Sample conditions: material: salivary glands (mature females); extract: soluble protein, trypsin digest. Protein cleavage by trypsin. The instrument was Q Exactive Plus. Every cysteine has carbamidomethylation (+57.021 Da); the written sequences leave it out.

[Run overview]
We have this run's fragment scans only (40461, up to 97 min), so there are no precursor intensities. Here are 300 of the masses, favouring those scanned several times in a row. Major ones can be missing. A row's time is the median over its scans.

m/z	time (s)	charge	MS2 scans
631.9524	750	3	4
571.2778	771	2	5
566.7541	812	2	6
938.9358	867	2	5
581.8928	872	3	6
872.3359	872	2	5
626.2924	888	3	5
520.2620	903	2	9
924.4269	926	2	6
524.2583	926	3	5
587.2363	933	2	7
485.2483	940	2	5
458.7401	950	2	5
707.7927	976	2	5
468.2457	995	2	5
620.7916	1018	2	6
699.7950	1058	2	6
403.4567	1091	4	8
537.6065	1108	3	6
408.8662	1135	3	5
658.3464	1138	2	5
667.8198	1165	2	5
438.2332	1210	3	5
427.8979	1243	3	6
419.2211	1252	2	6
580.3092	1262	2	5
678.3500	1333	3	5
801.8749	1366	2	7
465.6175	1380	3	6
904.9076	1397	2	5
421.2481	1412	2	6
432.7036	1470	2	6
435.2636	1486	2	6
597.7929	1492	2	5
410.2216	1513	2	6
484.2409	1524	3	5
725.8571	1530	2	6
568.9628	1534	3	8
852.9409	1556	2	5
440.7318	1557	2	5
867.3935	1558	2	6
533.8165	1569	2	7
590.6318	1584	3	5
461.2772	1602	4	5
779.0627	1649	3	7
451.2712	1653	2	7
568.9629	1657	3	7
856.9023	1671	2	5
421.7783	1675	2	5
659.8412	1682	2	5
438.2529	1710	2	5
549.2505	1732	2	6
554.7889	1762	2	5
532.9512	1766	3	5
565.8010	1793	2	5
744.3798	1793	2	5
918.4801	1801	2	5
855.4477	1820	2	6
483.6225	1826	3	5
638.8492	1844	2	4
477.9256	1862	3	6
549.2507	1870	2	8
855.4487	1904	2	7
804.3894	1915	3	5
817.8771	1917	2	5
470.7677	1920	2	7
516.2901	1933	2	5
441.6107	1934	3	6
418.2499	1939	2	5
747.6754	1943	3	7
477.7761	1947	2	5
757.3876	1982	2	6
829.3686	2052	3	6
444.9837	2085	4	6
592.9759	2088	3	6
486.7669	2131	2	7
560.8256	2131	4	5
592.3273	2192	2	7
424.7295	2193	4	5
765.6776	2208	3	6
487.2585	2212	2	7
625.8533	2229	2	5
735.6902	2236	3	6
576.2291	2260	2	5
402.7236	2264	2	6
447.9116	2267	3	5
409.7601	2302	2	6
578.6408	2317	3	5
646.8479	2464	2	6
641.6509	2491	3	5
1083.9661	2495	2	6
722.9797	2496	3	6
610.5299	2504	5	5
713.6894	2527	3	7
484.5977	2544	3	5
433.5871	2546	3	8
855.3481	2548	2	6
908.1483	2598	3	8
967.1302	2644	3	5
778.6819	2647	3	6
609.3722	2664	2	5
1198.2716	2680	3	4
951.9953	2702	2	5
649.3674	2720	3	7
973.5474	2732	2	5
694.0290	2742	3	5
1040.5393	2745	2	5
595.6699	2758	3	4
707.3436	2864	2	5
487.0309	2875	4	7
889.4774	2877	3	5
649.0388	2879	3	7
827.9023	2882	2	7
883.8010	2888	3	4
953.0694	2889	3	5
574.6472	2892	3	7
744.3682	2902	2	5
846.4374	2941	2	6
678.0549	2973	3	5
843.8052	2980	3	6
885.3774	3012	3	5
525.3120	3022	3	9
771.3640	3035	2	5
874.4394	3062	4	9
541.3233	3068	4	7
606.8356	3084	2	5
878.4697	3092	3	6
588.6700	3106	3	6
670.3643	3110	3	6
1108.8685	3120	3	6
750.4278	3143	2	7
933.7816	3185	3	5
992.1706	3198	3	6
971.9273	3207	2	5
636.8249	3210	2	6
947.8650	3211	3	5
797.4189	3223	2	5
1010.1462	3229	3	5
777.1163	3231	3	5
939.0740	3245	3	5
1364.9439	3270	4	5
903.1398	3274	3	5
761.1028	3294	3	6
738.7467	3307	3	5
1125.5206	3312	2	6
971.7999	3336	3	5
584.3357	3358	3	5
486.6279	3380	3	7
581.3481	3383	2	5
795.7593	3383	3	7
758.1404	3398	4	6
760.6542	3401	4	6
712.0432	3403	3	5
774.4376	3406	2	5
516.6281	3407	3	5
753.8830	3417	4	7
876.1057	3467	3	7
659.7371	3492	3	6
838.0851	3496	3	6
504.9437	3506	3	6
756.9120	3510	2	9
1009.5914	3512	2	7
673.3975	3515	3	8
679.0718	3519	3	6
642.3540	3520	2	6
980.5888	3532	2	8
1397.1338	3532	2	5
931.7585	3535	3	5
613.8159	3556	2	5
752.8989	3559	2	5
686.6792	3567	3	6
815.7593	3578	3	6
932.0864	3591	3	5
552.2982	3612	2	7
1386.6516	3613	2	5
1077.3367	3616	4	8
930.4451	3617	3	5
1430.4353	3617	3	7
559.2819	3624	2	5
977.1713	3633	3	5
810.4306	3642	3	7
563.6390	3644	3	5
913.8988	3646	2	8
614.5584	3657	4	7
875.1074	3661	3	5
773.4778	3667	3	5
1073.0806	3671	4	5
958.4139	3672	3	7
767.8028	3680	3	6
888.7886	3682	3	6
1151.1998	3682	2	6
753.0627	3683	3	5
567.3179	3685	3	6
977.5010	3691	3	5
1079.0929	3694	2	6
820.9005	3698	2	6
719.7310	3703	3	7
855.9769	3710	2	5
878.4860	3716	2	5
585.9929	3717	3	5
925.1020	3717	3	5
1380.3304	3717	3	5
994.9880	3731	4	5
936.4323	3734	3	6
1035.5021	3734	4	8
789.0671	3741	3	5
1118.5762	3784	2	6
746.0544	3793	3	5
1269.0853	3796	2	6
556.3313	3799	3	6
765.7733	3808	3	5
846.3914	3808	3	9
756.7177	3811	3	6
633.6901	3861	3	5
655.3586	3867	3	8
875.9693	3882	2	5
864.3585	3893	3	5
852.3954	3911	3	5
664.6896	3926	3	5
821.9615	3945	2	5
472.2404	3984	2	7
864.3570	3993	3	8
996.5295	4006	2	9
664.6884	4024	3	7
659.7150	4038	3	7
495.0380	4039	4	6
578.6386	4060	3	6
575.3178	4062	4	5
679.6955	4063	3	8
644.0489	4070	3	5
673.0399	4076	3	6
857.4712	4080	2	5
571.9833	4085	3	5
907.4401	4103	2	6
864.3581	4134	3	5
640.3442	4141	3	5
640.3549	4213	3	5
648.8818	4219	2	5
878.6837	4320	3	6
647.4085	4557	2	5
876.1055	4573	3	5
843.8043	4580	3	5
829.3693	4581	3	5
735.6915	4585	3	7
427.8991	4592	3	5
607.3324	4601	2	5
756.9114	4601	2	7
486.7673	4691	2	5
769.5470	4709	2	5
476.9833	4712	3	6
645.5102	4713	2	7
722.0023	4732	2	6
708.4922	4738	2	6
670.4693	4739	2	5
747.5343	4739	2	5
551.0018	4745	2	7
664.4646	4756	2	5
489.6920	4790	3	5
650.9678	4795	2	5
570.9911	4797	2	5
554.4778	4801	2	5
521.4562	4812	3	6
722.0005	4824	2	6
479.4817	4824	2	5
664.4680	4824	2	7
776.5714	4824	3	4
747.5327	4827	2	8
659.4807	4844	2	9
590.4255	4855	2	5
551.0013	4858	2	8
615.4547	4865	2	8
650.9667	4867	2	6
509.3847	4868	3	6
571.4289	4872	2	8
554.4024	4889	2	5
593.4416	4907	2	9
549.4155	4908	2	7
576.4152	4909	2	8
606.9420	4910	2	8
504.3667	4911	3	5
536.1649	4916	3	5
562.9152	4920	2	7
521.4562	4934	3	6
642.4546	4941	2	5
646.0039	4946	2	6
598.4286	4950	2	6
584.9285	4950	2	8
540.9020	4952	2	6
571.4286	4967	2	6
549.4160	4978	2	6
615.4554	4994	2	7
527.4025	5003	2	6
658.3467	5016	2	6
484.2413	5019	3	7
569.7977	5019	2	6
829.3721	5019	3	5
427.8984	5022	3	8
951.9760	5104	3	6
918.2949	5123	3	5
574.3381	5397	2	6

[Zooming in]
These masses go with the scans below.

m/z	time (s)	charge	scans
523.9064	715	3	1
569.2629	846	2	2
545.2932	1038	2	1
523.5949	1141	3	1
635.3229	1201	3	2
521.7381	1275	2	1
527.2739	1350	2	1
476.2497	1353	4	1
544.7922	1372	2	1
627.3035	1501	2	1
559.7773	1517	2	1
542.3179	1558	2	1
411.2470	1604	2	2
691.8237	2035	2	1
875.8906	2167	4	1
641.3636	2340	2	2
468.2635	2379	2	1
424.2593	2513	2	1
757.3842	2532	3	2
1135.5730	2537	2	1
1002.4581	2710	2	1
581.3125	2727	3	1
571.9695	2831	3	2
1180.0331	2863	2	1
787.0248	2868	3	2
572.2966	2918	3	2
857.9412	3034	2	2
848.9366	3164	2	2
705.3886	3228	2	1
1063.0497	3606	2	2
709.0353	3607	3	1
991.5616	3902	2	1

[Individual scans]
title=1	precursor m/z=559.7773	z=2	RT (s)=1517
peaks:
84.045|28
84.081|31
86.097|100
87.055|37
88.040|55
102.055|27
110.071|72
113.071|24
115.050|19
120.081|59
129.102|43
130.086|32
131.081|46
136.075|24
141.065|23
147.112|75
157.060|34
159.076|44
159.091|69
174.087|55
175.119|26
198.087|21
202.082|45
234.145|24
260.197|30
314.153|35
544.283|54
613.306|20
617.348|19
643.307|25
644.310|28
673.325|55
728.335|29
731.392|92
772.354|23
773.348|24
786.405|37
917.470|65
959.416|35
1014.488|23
ID: NSWNEEVIK (confidence 0.99)
Peak identities: 147.112 y1 | 260.197 y2 | 617.348 y5 | 731.392 y6 | 917.470 y7 | 202.082 b2 | 129.102 y1-H2O | 130.086 y1-NH3 | 87.055 a1 | 174.087 a2 | 84.045 imm E-H2O | 84.081 imm K-NH3 | 86.097 imm L/I | 102.055 imm E | 159.091 imm W

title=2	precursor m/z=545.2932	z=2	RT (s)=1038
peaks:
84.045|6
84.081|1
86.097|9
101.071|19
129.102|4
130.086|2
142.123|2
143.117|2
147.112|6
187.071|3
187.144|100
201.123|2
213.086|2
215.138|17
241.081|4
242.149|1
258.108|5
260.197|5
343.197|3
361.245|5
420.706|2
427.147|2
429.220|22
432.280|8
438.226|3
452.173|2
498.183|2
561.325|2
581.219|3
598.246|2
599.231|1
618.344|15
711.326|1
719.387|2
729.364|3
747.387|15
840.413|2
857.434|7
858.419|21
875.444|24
ID: TIQEGEATLK (confidence 0.99)
Peak identities: 147.112 y1 | 260.197 y2 | 361.245 y3 | 432.280 y4 | 561.325 y5 | 618.344 y6 | 747.387 y7 | 875.444 y8 | 438.226 y8^2 | 215.138 b2 | 343.197 b3 | 129.102 y1-H2O | 130.086 y1-NH3 | 857.434 y8-H2O | 858.419 y8-NH3 | 429.220 y8-H2O^2 | 711.326 b7-H2O | 187.144 a2 | 187.071 int EG | 242.149 int IQ | 258.108 int QE | 84.045 imm E-H2O | 84.081 imm K-NH3 | 86.097 imm L/I | 101.071 imm Q

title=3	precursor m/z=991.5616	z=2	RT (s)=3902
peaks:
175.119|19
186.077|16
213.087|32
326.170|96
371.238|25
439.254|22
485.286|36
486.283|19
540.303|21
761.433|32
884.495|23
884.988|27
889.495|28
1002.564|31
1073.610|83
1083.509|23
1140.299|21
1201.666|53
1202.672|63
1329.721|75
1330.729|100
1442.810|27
ID: LTPDLIQQALQYINPVR (confidence 0.99)
Peak identities: 175.119 y1 | 371.238 y3 | 485.286 y4 | 761.433 y6 | 889.495 y7 | 1002.564 y8 | 1073.610 y9 | 1201.666 y10 | 1329.721 y11 | 1442.810 y12 | 884.495 y15^2 | 540.303 b5 | 213.087 int PD | 326.170 int PDL | 439.254 int PDLI | 1202.672 y10+i | 1330.729 y11+i

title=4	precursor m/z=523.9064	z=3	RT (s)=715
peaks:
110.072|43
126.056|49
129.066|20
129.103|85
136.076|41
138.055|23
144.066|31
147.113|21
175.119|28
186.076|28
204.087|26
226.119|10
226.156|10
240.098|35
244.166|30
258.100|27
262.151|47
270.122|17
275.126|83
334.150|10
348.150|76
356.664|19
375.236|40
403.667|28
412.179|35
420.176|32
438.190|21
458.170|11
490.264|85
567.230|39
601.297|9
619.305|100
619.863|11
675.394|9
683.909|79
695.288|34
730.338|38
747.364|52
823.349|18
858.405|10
ID: HHYEQQQEDISR (confidence 0.99)
Peak identities: 175.119 y1 | 262.151 y2 | 375.236 y3 | 490.264 y4 | 619.305 y5 | 747.364 y6 | 275.126 b2 | 438.190 b3 | 567.230 b4 | 695.288 b5 | 348.150 b5^2 | 823.349 b6 | 412.179 b6^2 | 601.297 y5-H2O | 730.338 y6-NH3 | 858.405 y7-NH3 | 420.176 b3-H2O | 403.667 b6-NH3^2 | 110.072 imm H | 136.076 imm Y

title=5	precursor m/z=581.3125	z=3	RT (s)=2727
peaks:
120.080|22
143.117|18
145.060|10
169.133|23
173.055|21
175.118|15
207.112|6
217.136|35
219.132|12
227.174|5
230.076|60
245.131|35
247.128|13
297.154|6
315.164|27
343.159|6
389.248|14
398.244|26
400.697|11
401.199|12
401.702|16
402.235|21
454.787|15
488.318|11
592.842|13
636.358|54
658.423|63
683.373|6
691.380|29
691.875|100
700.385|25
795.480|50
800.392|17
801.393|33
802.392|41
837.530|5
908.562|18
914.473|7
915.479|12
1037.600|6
ID: DGGIQSFELHGLVTLR (confidence 0.99)
Peak identities: 175.118 y1 | 389.248 y3 | 488.318 y4 | 658.423 y6 | 795.480 y7 | 398.244 y7^2 | 908.562 y8 | 454.787 y8^2 | 1037.600 y9 | 592.842 y10^2 | 636.358 y11^2 | 700.385 y12^2 | 173.055 b2 | 230.076 b3 | 343.159 b4 | 691.380 y12-H2O^2 | 691.875 y12-NH3^2 | 145.060 a2 | 315.164 a4 | 120.080 imm F

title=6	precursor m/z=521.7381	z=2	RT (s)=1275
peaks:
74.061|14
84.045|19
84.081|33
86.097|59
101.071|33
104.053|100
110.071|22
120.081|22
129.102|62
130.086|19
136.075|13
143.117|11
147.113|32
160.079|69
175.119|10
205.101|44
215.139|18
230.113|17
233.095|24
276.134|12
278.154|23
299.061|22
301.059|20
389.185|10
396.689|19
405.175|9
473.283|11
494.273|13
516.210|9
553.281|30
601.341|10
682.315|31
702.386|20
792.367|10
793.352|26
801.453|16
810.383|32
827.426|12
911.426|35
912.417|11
ID: MTQEFQMK (confidence 0.99)
Peak identities: 147.113 y1 | 278.154 y2 | 553.281 y4 | 682.315 y5 | 810.383 y6 | 911.426 y7 | 233.095 b2 | 129.102 y1-H2O | 130.086 y1-NH3 | 389.185 y3-NH3 | 792.367 y6-H2O | 793.352 y6-NH3 | 396.689 y6-H2O^2 | 205.101 a2 | 230.113 int TQ | 276.134 int FQ | 405.175 int QEF | 74.061 imm T | 84.045 imm E-H2O | 84.081 imm K-NH3 | 101.071 imm Q | 104.053 imm M | 120.081 imm F

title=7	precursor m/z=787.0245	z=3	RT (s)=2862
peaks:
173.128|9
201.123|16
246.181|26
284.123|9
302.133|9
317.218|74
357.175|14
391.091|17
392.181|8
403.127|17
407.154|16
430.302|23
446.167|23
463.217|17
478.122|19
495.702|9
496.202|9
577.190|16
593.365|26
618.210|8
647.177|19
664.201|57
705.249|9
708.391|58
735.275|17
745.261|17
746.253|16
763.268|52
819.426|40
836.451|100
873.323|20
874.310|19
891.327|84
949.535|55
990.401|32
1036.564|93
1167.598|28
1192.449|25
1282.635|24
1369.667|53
ID: WSCDDVQVSDMSLQDYIAVK (confidence 0.99)
Peak identities: 246.181 y2 | 317.218 y3 | 430.302 y4 | 593.365 y5 | 708.391 y6 | 836.451 y7 | 949.535 y8 | 1036.564 y9 | 1167.598 y10 | 1282.635 y11 | 1369.667 y12 | 664.201 b5 | 763.268 b6 | 891.327 b7 | 990.401 b8 | 1192.449 b10 | 819.426 y7-NH3 | 745.261 b6-H2O | 873.323 b7-H2O | 874.310 b7-NH3 | 735.275 a6 | 173.128 int SL-CO | 201.123 int SL | 284.123 int VSD-H2O | 302.133 int VSD | 357.175 int LQD | 391.091 int CDD | 392.181 int DYI | 407.154 int QDY | 463.217 int DYIA | 478.122 int SCDD

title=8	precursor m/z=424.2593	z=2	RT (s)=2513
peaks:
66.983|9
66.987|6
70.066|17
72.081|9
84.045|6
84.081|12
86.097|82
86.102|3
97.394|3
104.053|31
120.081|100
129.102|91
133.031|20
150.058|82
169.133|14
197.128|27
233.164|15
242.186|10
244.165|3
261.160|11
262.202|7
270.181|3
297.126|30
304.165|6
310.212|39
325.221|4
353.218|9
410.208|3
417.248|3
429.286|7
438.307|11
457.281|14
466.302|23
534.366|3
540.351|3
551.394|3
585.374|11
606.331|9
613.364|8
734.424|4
ID: KIVPFIM (confidence 0.80); else another sequence or form (confidence 0.20)
Peak identities: 150.058 y1 | 410.208 y3 | 606.331 y5 | 242.186 b2 | 438.307 b4 | 585.374 b5 | 169.133 int VP-CO | 197.128 int VP | 233.164 int FI-CO | 261.160 int FI | 310.212 int IVP | 457.281 int IVPF | 70.066 imm P | 72.081 imm V | 84.081 imm K-NH3 | 86.097 imm L/I | 104.053 imm M | 120.081 imm F

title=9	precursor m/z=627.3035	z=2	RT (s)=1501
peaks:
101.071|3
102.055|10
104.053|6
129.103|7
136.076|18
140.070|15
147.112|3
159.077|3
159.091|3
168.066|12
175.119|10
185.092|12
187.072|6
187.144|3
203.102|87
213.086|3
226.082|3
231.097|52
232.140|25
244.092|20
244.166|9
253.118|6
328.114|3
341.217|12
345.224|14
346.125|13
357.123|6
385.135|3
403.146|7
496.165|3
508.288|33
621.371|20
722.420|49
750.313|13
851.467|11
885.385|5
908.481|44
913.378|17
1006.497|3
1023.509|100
ID: TEDGETLYIGR (confidence 0.99)
Peak identities: 175.119 y1 | 232.140 y2 | 345.224 y3 | 508.288 y4 | 621.371 y5 | 722.420 y6 | 851.467 y7 | 908.481 y8 | 1023.509 y9 | 231.097 b2 | 346.125 b3 | 403.146 b4 | 213.086 b2-H2O | 328.114 b3-H2O | 385.135 b4-H2O | 203.102 a2 | 159.077 int GE-CO | 187.072 int GE | 102.055 imm E | 136.076 imm Y

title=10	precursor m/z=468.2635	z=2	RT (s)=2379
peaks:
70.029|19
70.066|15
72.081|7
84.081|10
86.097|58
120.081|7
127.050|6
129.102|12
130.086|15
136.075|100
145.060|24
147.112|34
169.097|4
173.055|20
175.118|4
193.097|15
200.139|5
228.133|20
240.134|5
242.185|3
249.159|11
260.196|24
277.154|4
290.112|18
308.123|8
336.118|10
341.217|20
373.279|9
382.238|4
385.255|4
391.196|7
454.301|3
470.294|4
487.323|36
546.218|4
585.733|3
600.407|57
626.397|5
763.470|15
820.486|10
ID: GDYINIIK (confidence 0.65); else GYDINIIK (confidence 0.10); else another sequence or form (confidence 0.25)
The peaks leave doubt about the order of one residue pair.
Peak identities under the best match: 147.112 y1 | 260.196 y2 | 373.279 y3 | 487.323 y4 | 600.407 y5 | 763.470 y6 | 382.238 y6^2 | 173.055 b2 | 336.118 b3 | 129.102 y1-H2O | 130.086 y1-NH3 | 242.185 y2-H2O | 470.294 y4-NH3 | 546.218 b5-NH3 | 145.060 a2 | 308.123 a3 | 200.139 int IN-CO | 228.133 int IN | 249.159 int YI-CO | 277.154 int YI | 341.217 int INI | 391.196 int YIN | 454.301 int INII | 84.081 imm K-NH3 | 86.097 imm L/I | 136.075 imm Y

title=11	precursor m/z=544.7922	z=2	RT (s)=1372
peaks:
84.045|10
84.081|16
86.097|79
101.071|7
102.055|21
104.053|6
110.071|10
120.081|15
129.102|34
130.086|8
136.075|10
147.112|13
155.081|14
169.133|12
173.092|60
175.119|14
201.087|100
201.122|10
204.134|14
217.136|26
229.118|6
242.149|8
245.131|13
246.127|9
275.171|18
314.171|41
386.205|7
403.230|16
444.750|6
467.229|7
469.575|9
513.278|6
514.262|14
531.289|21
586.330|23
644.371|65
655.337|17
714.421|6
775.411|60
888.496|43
ID: AELMLQQAGK (confidence 0.99)
Peak identities: 147.112 y1 | 204.134 y2 | 275.171 y3 | 403.230 y4 | 531.289 y5 | 644.371 y6 | 775.411 y7 | 888.496 y8 | 444.750 y8^2 | 201.087 b2 | 314.171 b3 | 129.102 y1-H2O | 130.086 y1-NH3 | 386.205 y4-NH3 | 514.262 y5-NH3 | 173.092 a2 | 217.136 int LM-CO | 242.149 int LQ | 245.131 int LM | 84.045 imm E-H2O | 84.081 imm K-NH3 | 86.097 imm L/I | 101.071 imm Q | 102.055 imm E | 104.053 imm M

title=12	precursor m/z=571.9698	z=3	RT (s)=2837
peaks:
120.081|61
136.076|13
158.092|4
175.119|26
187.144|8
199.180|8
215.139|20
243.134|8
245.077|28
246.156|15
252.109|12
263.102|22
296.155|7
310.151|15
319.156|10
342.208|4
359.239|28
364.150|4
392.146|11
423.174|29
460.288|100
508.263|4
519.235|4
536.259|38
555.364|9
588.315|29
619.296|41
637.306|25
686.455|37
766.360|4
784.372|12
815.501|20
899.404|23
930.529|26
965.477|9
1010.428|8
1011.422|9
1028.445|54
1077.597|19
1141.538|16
ID: HNGNLTFDEILTIAR (confidence 0.99)
Peak identities: 175.119 y1 | 246.156 y2 | 359.239 y3 | 460.288 y4 | 686.455 y6 | 815.501 y7 | 930.529 y8 | 1077.597 y9 | 252.109 b2 | 423.174 b4 | 536.259 b5 | 637.306 b6 | 319.156 b6^2 | 784.372 b7 | 899.404 b8 | 1028.445 b9 | 1141.538 b10 | 158.092 y1-NH3 | 555.364 y5-H2O | 519.235 b5-NH3 | 619.296 b6-H2O | 310.151 b6-H2O^2 | 766.360 b7-H2O | 1010.428 b9-H2O | 1011.422 b9-NH3 | 508.263 a5 | 187.144 int LT-CO | 215.139 int LT | 243.134 int EI | 245.077 int DE | 263.102 int FD | 364.150 int TFD | 392.146 int FDE | 120.081 imm F

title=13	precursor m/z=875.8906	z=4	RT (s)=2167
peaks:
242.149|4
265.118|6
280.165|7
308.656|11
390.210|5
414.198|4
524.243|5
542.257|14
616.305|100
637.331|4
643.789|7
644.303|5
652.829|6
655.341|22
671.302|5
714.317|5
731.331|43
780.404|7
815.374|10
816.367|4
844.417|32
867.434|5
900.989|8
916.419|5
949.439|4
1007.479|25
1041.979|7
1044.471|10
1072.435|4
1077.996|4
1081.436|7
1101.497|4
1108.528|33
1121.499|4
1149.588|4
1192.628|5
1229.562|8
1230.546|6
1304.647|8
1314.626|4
ID: no peptide assigned

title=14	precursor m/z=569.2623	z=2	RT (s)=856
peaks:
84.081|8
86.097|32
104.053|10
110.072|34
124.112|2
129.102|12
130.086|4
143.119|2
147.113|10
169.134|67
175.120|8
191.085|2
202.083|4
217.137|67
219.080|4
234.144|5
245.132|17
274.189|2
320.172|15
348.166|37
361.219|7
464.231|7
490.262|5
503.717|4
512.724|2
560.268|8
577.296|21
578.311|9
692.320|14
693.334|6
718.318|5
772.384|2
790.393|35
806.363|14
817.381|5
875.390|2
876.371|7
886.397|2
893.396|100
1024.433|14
ID: LMSNDSESVR (confidence 0.99)
Peak identities: 175.120 y1 | 274.189 y2 | 361.219 y3 | 490.262 y4 | 577.296 y5 | 692.320 y6 | 806.363 y7 | 893.396 y8 | 1024.433 y9 | 512.724 y9^2 | 245.132 b2 | 875.390 y8-H2O | 876.371 y8-NH3 | 503.717 y9-H2O^2 | 217.137 a2 | 191.085 int MS-CO | 202.083 int SN | 219.080 int MS | 86.097 imm L/I | 104.053 imm M

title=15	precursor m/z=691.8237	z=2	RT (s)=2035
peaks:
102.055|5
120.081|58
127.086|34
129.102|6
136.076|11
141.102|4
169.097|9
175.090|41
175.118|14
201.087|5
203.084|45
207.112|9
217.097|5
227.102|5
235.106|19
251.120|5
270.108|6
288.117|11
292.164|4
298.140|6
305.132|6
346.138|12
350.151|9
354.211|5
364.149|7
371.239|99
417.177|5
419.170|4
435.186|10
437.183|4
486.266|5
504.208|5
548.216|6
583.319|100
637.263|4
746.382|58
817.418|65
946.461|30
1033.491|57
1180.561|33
ID: AMFSEAYPDPVR (confidence 0.99)
Peak identities: 175.118 y1 | 371.239 y3 | 486.266 y4 | 583.319 y5 | 746.382 y6 | 817.418 y7 | 946.461 y8 | 1033.491 y9 | 1180.561 y10 | 203.084 b2 | 350.151 b3 | 437.183 b4 | 637.263 b6 | 354.211 y3-NH3 | 419.170 b4-H2O | 548.216 b5-H2O | 175.090 a2 | 201.087 int EA | 207.112 int FS-CO | 217.097 int FS-H2O | 235.106 int FS | 270.108 int SEA-H2O | 288.117 int SEA | 346.138 int FSE-H2O | 364.149 int FSE | 435.186 int FSEA | 102.055 imm E | 120.081 imm F | 136.076 imm Y

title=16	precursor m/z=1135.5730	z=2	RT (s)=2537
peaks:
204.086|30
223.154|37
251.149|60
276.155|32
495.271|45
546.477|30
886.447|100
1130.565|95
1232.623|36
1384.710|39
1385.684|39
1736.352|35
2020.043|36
ID: HIMIATGSEVTPFPGIEVDEK (confidence 0.90)
Peak identities: 276.155 y2 | 886.447 y8 | 1130.565 y10 | 251.149 b2 | 495.271 b4 | 223.154 a2

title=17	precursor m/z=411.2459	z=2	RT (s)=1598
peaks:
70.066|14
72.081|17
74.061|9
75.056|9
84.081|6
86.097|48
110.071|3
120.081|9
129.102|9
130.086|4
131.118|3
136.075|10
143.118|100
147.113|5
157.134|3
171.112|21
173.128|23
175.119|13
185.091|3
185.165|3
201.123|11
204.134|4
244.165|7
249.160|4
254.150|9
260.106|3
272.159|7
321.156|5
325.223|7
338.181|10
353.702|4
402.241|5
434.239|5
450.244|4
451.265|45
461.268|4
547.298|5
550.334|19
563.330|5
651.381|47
ID: unidentified

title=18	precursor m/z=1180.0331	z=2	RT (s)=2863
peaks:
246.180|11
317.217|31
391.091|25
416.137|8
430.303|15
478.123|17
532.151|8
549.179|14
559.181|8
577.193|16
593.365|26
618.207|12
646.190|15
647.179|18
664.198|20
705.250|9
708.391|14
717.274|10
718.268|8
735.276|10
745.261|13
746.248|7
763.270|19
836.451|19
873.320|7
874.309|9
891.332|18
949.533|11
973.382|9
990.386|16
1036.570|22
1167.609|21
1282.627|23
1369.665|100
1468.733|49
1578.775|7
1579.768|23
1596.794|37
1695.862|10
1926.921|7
Same neutral mass as scan 7, in a different charge state and at about the same time. The peaks in common include scan 7's y5, y6, y7, y8, y9, y10, y11 and y12.
ID: WSCDDVQVSDMSLQDYIAVK (confidence 0.99)
Peak identities: 246.180 y2 | 317.217 y3 | 430.303 y4 | 593.365 y5 | 708.391 y6 | 836.451 y7 | 949.533 y8 | 1036.570 y9 | 1167.609 y10 | 1282.627 y11 | 1369.665 y12 | 1468.733 y13 | 1596.794 y14 | 1695.862 y15 | 549.179 b4 | 664.198 b5 | 763.270 b6 | 891.332 b7 | 990.386 b8 | 1578.775 y14-H2O | 1579.768 y14-NH3 | 416.137 b3-H2O | 646.190 b5-H2O | 745.261 b6-H2O | 873.320 b7-H2O | 874.309 b7-NH3 | 735.276 a6 | 391.091 int CDD | 478.123 int SCDD

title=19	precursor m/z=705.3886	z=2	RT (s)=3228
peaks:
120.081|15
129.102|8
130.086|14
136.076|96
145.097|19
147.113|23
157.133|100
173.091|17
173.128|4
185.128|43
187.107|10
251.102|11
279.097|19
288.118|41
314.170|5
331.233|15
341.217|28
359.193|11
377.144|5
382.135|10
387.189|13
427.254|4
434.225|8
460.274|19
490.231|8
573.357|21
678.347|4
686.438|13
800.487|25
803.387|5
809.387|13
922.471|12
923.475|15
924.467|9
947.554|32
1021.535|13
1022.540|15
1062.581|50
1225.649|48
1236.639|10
ID: ALYDFNLIEAIK (confidence 0.99)
Peak identities: 147.113 y1 | 331.233 y3 | 460.274 y4 | 573.357 y5 | 686.438 y6 | 800.487 y7 | 947.554 y8 | 1062.581 y9 | 1225.649 y10 | 185.128 b2 | 129.102 y1-H2O | 130.086 y1-NH3 | 157.133 a2 | 251.102 int YD-CO | 279.097 int YD | 314.170 int IEA | 341.217 int NLI | 377.144 int DFN | 427.254 int LIEA | 490.231 int DFNL | 120.081 imm F | 136.076 imm Y
Another precursor seems to contribute: TADVVIMMLDATK (2+), giving 173.091 b2 | 288.118 b3 | 387.189 b4 | 434.225 y4 | 678.347 y6 | 809.387 y7 | 922.471 y8 | 1021.535 y9

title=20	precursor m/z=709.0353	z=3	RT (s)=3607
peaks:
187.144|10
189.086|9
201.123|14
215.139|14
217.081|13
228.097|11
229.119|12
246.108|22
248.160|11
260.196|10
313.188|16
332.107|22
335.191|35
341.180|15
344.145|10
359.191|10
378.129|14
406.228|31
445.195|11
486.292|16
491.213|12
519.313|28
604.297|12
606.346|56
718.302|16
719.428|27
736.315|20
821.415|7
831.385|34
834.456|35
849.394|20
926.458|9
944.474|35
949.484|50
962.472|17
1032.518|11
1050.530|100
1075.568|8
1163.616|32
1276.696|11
ID: SGTIFDDILITDDLSLASTK (confidence 0.99)
Peak identities: 248.160 y2 | 335.191 y3 | 406.228 y4 | 519.313 y5 | 606.346 y6 | 719.428 y7 | 834.456 y8 | 949.484 y9 | 1050.530 y10 | 1163.616 y11 | 1276.696 y12 | 246.108 b3 | 359.191 b4 | 736.315 b7 | 849.394 b8 | 962.472 b9 | 1075.568 b10 | 1032.518 y10-H2O | 228.097 b3-H2O | 341.180 b4-H2O | 718.302 b7-H2O | 831.385 b8-H2O | 944.474 b9-H2O | 187.144 int TI-CO | 189.086 int ST | 201.123 int LS | 215.139 int TI | 217.081 int TD | 229.119 int DI | 332.107 int TDD | 344.145 int DDI | 378.129 int FDD | 445.195 int ITDD | 491.213 int IFDD

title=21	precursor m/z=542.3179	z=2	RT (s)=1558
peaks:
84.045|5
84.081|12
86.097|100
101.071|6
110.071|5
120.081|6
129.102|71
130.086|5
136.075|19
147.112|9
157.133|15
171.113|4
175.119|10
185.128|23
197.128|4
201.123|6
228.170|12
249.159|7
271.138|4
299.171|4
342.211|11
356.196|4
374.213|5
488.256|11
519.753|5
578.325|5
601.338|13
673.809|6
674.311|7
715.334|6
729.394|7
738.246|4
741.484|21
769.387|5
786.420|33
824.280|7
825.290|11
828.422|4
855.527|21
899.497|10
ID: LALGQLNQAR (confidence 0.99)
Peak identities: 175.119 y1 | 374.213 y3 | 488.256 y4 | 601.338 y5 | 729.394 y6 | 786.420 y7 | 899.497 y8 | 185.128 b2 | 769.387 y7-NH3 | 157.133 a2 | 171.113 int LG | 299.171 int LGQ | 84.045 imm Q-NH3 | 86.097 imm L/I | 101.071 imm Q

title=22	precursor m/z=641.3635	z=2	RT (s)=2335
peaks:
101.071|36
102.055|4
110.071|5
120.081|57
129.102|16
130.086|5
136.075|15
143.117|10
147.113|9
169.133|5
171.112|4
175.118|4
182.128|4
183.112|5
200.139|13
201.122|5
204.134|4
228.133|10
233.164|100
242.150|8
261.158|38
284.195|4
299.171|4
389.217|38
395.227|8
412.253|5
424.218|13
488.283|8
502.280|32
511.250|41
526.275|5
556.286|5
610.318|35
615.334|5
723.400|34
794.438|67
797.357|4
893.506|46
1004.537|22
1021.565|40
ID: FIQVALVSYGGK (confidence 0.99)
Peak identities: 147.113 y1 | 204.134 y2 | 424.218 y4 | 511.250 y5 | 610.318 y6 | 723.400 y7 | 794.438 y8 | 893.506 y9 | 261.158 b2 | 389.217 b3 | 488.283 b4 | 1021.565 b9 | 129.102 y1-H2O | 130.086 y1-NH3 | 502.280 y10-H2O^2 | 1004.537 b9-NH3 | 233.164 a2 | 143.117 int VA-CO | 171.112 int VA | 200.139 int QV-CO | 228.133 int QV | 242.150 int IQ | 284.195 int VAL | 299.171 int QVA | 412.253 int IQVA | 101.071 imm Q | 120.081 imm F | 136.075 imm Y

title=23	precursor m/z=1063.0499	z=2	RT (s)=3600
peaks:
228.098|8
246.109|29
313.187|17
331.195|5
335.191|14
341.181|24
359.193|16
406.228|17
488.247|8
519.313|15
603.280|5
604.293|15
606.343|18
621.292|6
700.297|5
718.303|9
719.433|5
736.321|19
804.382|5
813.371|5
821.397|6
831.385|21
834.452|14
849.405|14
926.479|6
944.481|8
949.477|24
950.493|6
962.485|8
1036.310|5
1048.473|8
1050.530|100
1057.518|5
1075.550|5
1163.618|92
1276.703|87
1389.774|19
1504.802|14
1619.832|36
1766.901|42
Same neutral mass as scan 20, in a different charge state and at about the same time. The peaks in common include scan 20's y5, y6, y7, y8, y9, y10, y11 and y12.
ID: SGTIFDDILITDDLSLASTK (confidence 0.99)
Peak identities: 335.191 y3 | 406.228 y4 | 519.313 y5 | 606.343 y6 | 719.433 y7 | 834.452 y8 | 949.477 y9 | 1050.530 y10 | 1163.618 y11 | 1276.703 y12 | 1389.774 y13 | 1504.802 y14 | 1619.832 y15 | 1766.901 y16 | 246.109 b3 | 359.193 b4 | 621.292 b6 | 736.321 b7 | 849.405 b8 | 962.485 b9 | 1075.550 b10 | 228.098 b3-H2O | 341.181 b4-H2O | 488.247 b5-H2O | 603.280 b6-H2O | 718.303 b7-H2O | 831.385 b8-H2O | 944.481 b9-H2O | 331.195 a4 | 821.397 a8

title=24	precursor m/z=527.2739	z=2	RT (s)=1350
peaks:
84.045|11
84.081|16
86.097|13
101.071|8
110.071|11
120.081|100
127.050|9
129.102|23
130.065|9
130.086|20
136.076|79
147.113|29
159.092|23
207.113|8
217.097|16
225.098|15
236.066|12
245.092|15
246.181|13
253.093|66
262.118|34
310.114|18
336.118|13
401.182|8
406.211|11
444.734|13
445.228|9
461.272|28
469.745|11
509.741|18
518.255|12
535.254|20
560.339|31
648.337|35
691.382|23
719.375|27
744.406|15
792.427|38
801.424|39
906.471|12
ID: FNTMVSQVK (confidence 0.99)
Peak identities: 147.113 y1 | 246.181 y2 | 461.272 y4 | 560.339 y5 | 691.382 y6 | 792.427 y7 | 906.471 y8 | 262.118 b2 | 129.102 y1-H2O | 130.086 y1-NH3 | 444.734 y8-H2O^2 | 445.228 y8-NH3^2 | 245.092 b2-NH3 | 84.045 imm Q-NH3 | 84.081 imm K-NH3 | 101.071 imm Q | 120.081 imm F

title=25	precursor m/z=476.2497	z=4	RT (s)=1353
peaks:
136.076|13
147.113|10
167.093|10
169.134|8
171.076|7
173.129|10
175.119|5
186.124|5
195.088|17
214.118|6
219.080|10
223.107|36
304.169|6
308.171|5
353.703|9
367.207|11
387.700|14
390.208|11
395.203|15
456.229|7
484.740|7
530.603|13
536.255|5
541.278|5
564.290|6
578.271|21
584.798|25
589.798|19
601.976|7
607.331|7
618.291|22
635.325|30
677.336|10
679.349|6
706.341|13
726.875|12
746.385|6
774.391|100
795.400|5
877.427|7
ID: VNVHGGAVSLGHPVGMSGAR (confidence 0.99)
Peak identities: 175.119 y1 | 390.208 y4 | 578.271 y6 | 677.336 y7 | 774.391 y8 | 387.700 y8^2 | 456.229 y9^2 | 484.740 y10^2 | 541.278 y11^2 | 584.798 y12^2 | 726.875 y16^2 | 795.400 y17^2 | 530.603 y17^3 | 214.118 b2 | 564.290 b6 | 635.325 b7 | 186.124 a2 | 607.331 a7 | 167.093 int HG-CO | 195.088 int HG | 219.080 int MS | 308.171 int LGH | 395.203 int SLGH

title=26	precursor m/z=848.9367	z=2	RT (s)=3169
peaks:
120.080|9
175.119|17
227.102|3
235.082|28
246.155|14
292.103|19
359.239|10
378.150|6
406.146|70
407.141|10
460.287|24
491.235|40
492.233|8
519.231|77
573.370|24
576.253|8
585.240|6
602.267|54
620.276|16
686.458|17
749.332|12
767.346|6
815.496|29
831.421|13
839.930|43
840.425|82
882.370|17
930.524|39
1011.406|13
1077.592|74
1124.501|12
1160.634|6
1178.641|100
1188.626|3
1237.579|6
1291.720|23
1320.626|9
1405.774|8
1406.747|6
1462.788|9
Compared with scan 12, the neutral mass is about 17.03 Da lighter. The peaks in common include scan 12's y1, y2, y3, y4, y6, y7, y8 and y9. Shifted by that mass: scan 12's b2 to 235.082, b4 to 406.146, b5 to 519.231, b6 to 620.276, b7 to 767.346.
ID: HN(-nh3)GNLTFDEILTIAR (confidence 0.75); else another sequence or form (confidence 0.25)
Peak identities: 175.119 y1 | 246.155 y2 | 359.239 y3 | 460.287 y4 | 573.370 y5 | 686.458 y6 | 815.496 y7 | 930.524 y8 | 1077.592 y9 | 1178.641 y10 | 1291.720 y11 | 1405.774 y12 | 1462.788 y13 | 235.082 b2 | 292.103 b3 | 406.146 b4 | 519.231 b5 | 620.276 b6 | 767.346 b7 | 882.370 b8 | 1011.406 b9 | 1124.501 b10 | 1237.579 b11 | 1160.634 y10-H2O | 602.267 b6-H2O | 749.332 b7-H2O | 1320.626 b12-H2O | 378.150 a4 | 491.235 a5 | 839.930 precursor-H2O^2 | 840.425 precursor-NH3^2 | 120.080 imm F

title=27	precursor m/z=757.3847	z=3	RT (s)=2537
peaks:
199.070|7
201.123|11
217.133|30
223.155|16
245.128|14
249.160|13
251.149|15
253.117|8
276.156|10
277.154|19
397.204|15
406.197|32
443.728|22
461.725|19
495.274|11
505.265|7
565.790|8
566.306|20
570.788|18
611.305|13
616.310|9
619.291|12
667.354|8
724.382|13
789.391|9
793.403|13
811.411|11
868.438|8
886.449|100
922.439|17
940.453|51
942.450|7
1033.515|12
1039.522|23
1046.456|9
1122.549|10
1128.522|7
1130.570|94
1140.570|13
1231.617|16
Same neutral mass as scan 16, at another charge and at about the same time. The peaks in common include that scan's b2, b4, y2, y8 and y10.
ID: HIMIATGSEVTPFPGIEVDEK (confidence 0.99)
Peak identities: 276.156 y2 | 619.291 y5 | 789.391 y7 | 886.449 y8 | 443.728 y8^2 | 1033.515 y9 | 1130.570 y10 | 565.790 y10^2 | 1231.617 y11 | 616.310 y11^2 | 251.149 b2 | 495.274 b4 | 566.306 b5 | 667.354 b6 | 724.382 b7 | 811.411 b8 | 940.453 b9 | 1039.522 b10 | 1140.570 b11 | 570.788 b11^2 | 868.438 y8-H2O | 793.403 b8-H2O | 397.204 b8-H2O^2 | 922.439 b9-H2O | 461.725 b9-H2O^2 | 1122.549 b11-H2O | 223.155 a2 | 201.123 int VT | 217.133 int PF-CO | 245.128 int PF | 611.305 int PGIEVD

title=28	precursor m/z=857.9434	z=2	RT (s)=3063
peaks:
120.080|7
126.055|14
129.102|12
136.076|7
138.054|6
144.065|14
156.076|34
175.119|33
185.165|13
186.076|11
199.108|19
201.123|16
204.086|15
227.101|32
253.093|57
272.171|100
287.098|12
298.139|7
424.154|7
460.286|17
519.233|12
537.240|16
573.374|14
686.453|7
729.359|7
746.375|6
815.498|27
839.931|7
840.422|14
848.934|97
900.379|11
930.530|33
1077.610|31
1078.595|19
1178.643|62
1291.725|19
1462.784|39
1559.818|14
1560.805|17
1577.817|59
Against scan 12, this peptide measures about 0.98 Da heavier. The peaks in common include that scan's y1, y4, y6, y7, y8 and y9. Moved by the same mass: that scan's b2 to 253.093, b4 to 424.154, b5 to 537.240, b8 to 900.379.
ID: HN(deam)GNLTFDEILTIAR (confidence 0.99)
Peak identities: 175.119 y1 | 460.286 y4 | 573.374 y5 | 686.453 y6 | 815.498 y7 | 930.530 y8 | 1077.610 y9 | 1178.643 y10 | 1291.725 y11 | 1462.784 y13 | 1577.817 y14 | 253.093 b2 | 424.154 b4 | 537.240 b5 | 900.379 b8 | 1559.818 y14-H2O | 1560.805 y14-NH3 | 519.233 b5-H2O | 848.934 precursor-H2O^2 | 287.098 int N(deam)GN | 120.080 imm F

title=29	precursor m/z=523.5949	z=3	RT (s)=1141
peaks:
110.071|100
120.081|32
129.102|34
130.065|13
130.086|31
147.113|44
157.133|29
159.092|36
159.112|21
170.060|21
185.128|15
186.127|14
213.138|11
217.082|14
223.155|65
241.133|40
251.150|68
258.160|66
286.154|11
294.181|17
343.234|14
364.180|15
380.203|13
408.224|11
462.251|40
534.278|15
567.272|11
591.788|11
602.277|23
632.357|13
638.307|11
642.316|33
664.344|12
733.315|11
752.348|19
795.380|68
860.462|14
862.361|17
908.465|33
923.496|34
ID: WVTDGSPGHTSTPVK (confidence 0.99)
Peak identities: 147.113 y1 | 343.234 y3 | 632.357 y6 | 923.496 y9 | 462.251 y9^2 | 534.278 y11^2 | 591.788 y12^2 | 642.316 y13^2 | 286.154 b2 | 129.102 y1-H2O | 130.086 y1-NH3 | 258.160 a2 | 217.082 int TD | 110.071 imm H | 159.092 imm W

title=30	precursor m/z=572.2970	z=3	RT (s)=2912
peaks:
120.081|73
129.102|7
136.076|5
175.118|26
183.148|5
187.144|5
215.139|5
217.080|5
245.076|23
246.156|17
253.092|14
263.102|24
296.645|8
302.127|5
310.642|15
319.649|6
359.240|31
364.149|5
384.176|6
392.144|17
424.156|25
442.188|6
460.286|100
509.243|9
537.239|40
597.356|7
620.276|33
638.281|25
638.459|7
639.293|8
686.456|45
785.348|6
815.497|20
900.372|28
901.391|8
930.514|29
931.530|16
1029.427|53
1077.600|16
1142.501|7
Same neutral mass as scan 28, at another charge, but 3 min earlier. The peaks in common include scan 28's b5, b8, y1, y4, y6, y7, y8 and y9.
ID: HN(deam)GNLTFDEILTIAR (confidence 0.95)
Peak identities: 175.118 y1 | 246.156 y2 | 359.240 y3 | 460.286 y4 | 686.456 y6 | 815.497 y7 | 930.514 y8 | 1077.600 y9 | 253.092 b2 | 424.156 b4 | 537.239 b5 | 638.281 b6 | 319.649 b6^2 | 785.348 b7 | 900.372 b8 | 1029.427 b9 | 1142.501 b10 | 620.276 b6-H2O | 310.642 b6-H2O^2 | 384.176 b7-H2O^2 | 442.188 b8-NH3^2 | 509.243 a5 | 187.144 int LT-CO | 215.139 int LT | 217.080 int DE-CO | 245.076 int DE | 263.102 int FD | 364.149 int TFD | 392.144 int FDE | 120.081 imm F

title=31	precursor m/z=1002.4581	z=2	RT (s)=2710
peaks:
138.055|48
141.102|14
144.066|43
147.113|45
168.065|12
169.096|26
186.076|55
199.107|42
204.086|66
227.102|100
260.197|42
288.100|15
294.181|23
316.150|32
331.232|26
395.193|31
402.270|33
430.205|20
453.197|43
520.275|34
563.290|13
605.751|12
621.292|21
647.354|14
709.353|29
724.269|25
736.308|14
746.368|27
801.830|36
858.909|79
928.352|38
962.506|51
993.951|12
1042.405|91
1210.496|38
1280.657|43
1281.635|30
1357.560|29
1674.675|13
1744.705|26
ID: (ac)-MNPSDHGFNPAFNMAAIK (confidence 0.99)
Peak identities: 147.113 y1 | 260.197 y2 | 331.232 y3 | 402.270 y4 | 647.354 y6 | 962.506 y9 | 1280.657 y12 | 709.353 y13^2 | 858.909 y16^2 | 288.100 b2 | 724.269 b6 | 928.352 b8 | 1042.405 b9 | 1210.496 b11 | 605.751 b11^2 | 1357.560 b12 | 736.308 b13^2 | 801.830 b14^2 | 1744.705 b16 | 993.951 precursor-NH3^2 | 141.102 int PA-CO | 169.096 int PA | 430.205 int FNPA

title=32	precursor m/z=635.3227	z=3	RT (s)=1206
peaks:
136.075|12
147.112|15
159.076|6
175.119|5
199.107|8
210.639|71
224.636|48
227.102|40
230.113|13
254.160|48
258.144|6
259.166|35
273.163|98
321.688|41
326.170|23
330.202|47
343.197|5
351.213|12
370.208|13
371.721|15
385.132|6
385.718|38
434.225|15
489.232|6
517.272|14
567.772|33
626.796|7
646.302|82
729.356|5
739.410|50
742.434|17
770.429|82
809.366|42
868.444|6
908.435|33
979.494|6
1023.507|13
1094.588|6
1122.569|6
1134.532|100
ID: not identified

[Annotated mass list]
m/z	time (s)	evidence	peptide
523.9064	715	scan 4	HHYEQQQEDISR
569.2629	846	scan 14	LMSNDSESVR
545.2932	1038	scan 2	TIQEGEATLK
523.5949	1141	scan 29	WVTDGSPGHTSTPVK
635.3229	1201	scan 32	unknown
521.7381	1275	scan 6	MTQEFQMK
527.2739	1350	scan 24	FNTMVSQVK
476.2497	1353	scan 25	VNVHGGAVSLGHPVGMSGAR
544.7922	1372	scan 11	AELMLQQAGK
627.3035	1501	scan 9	TEDGETLYIGR
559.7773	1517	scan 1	NSWNEEVIK
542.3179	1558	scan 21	LALGQLNQAR
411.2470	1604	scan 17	unknown
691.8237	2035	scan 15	AMFSEAYPDPVR
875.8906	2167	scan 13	unknown
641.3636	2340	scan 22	FIQVALVSYGGK
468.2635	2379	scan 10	GDYINIIK (uncertain)
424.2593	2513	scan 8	KIVPFIM (uncertain)
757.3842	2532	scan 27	HIMIATGSEVTPFPGIEVDEK
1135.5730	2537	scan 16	HIMIATGSEVTPFPGIEVDEK
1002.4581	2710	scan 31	(ac)-MNPSDHGFNPAFNMAAIK
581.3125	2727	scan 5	DGGIQSFELHGLVTLR
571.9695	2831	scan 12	HNGNLTFDEILTIAR
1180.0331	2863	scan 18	WSCDDVQVSDMSLQDYIAVK
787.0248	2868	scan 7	WSCDDVQVSDMSLQDYIAVK
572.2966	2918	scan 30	HN(deam)GNLTFDEILTIAR
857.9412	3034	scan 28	HN(deam)GNLTFDEILTIAR
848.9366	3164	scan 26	HN(-nh3)GNLTFDEILTIAR (uncertain)
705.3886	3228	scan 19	ALYDFNLIEAIK
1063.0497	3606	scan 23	SGTIFDDILITDDLSLASTK
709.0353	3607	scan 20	SGTIFDDILITDDLSLASTK
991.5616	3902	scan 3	LTPDLIQQALQYINPVR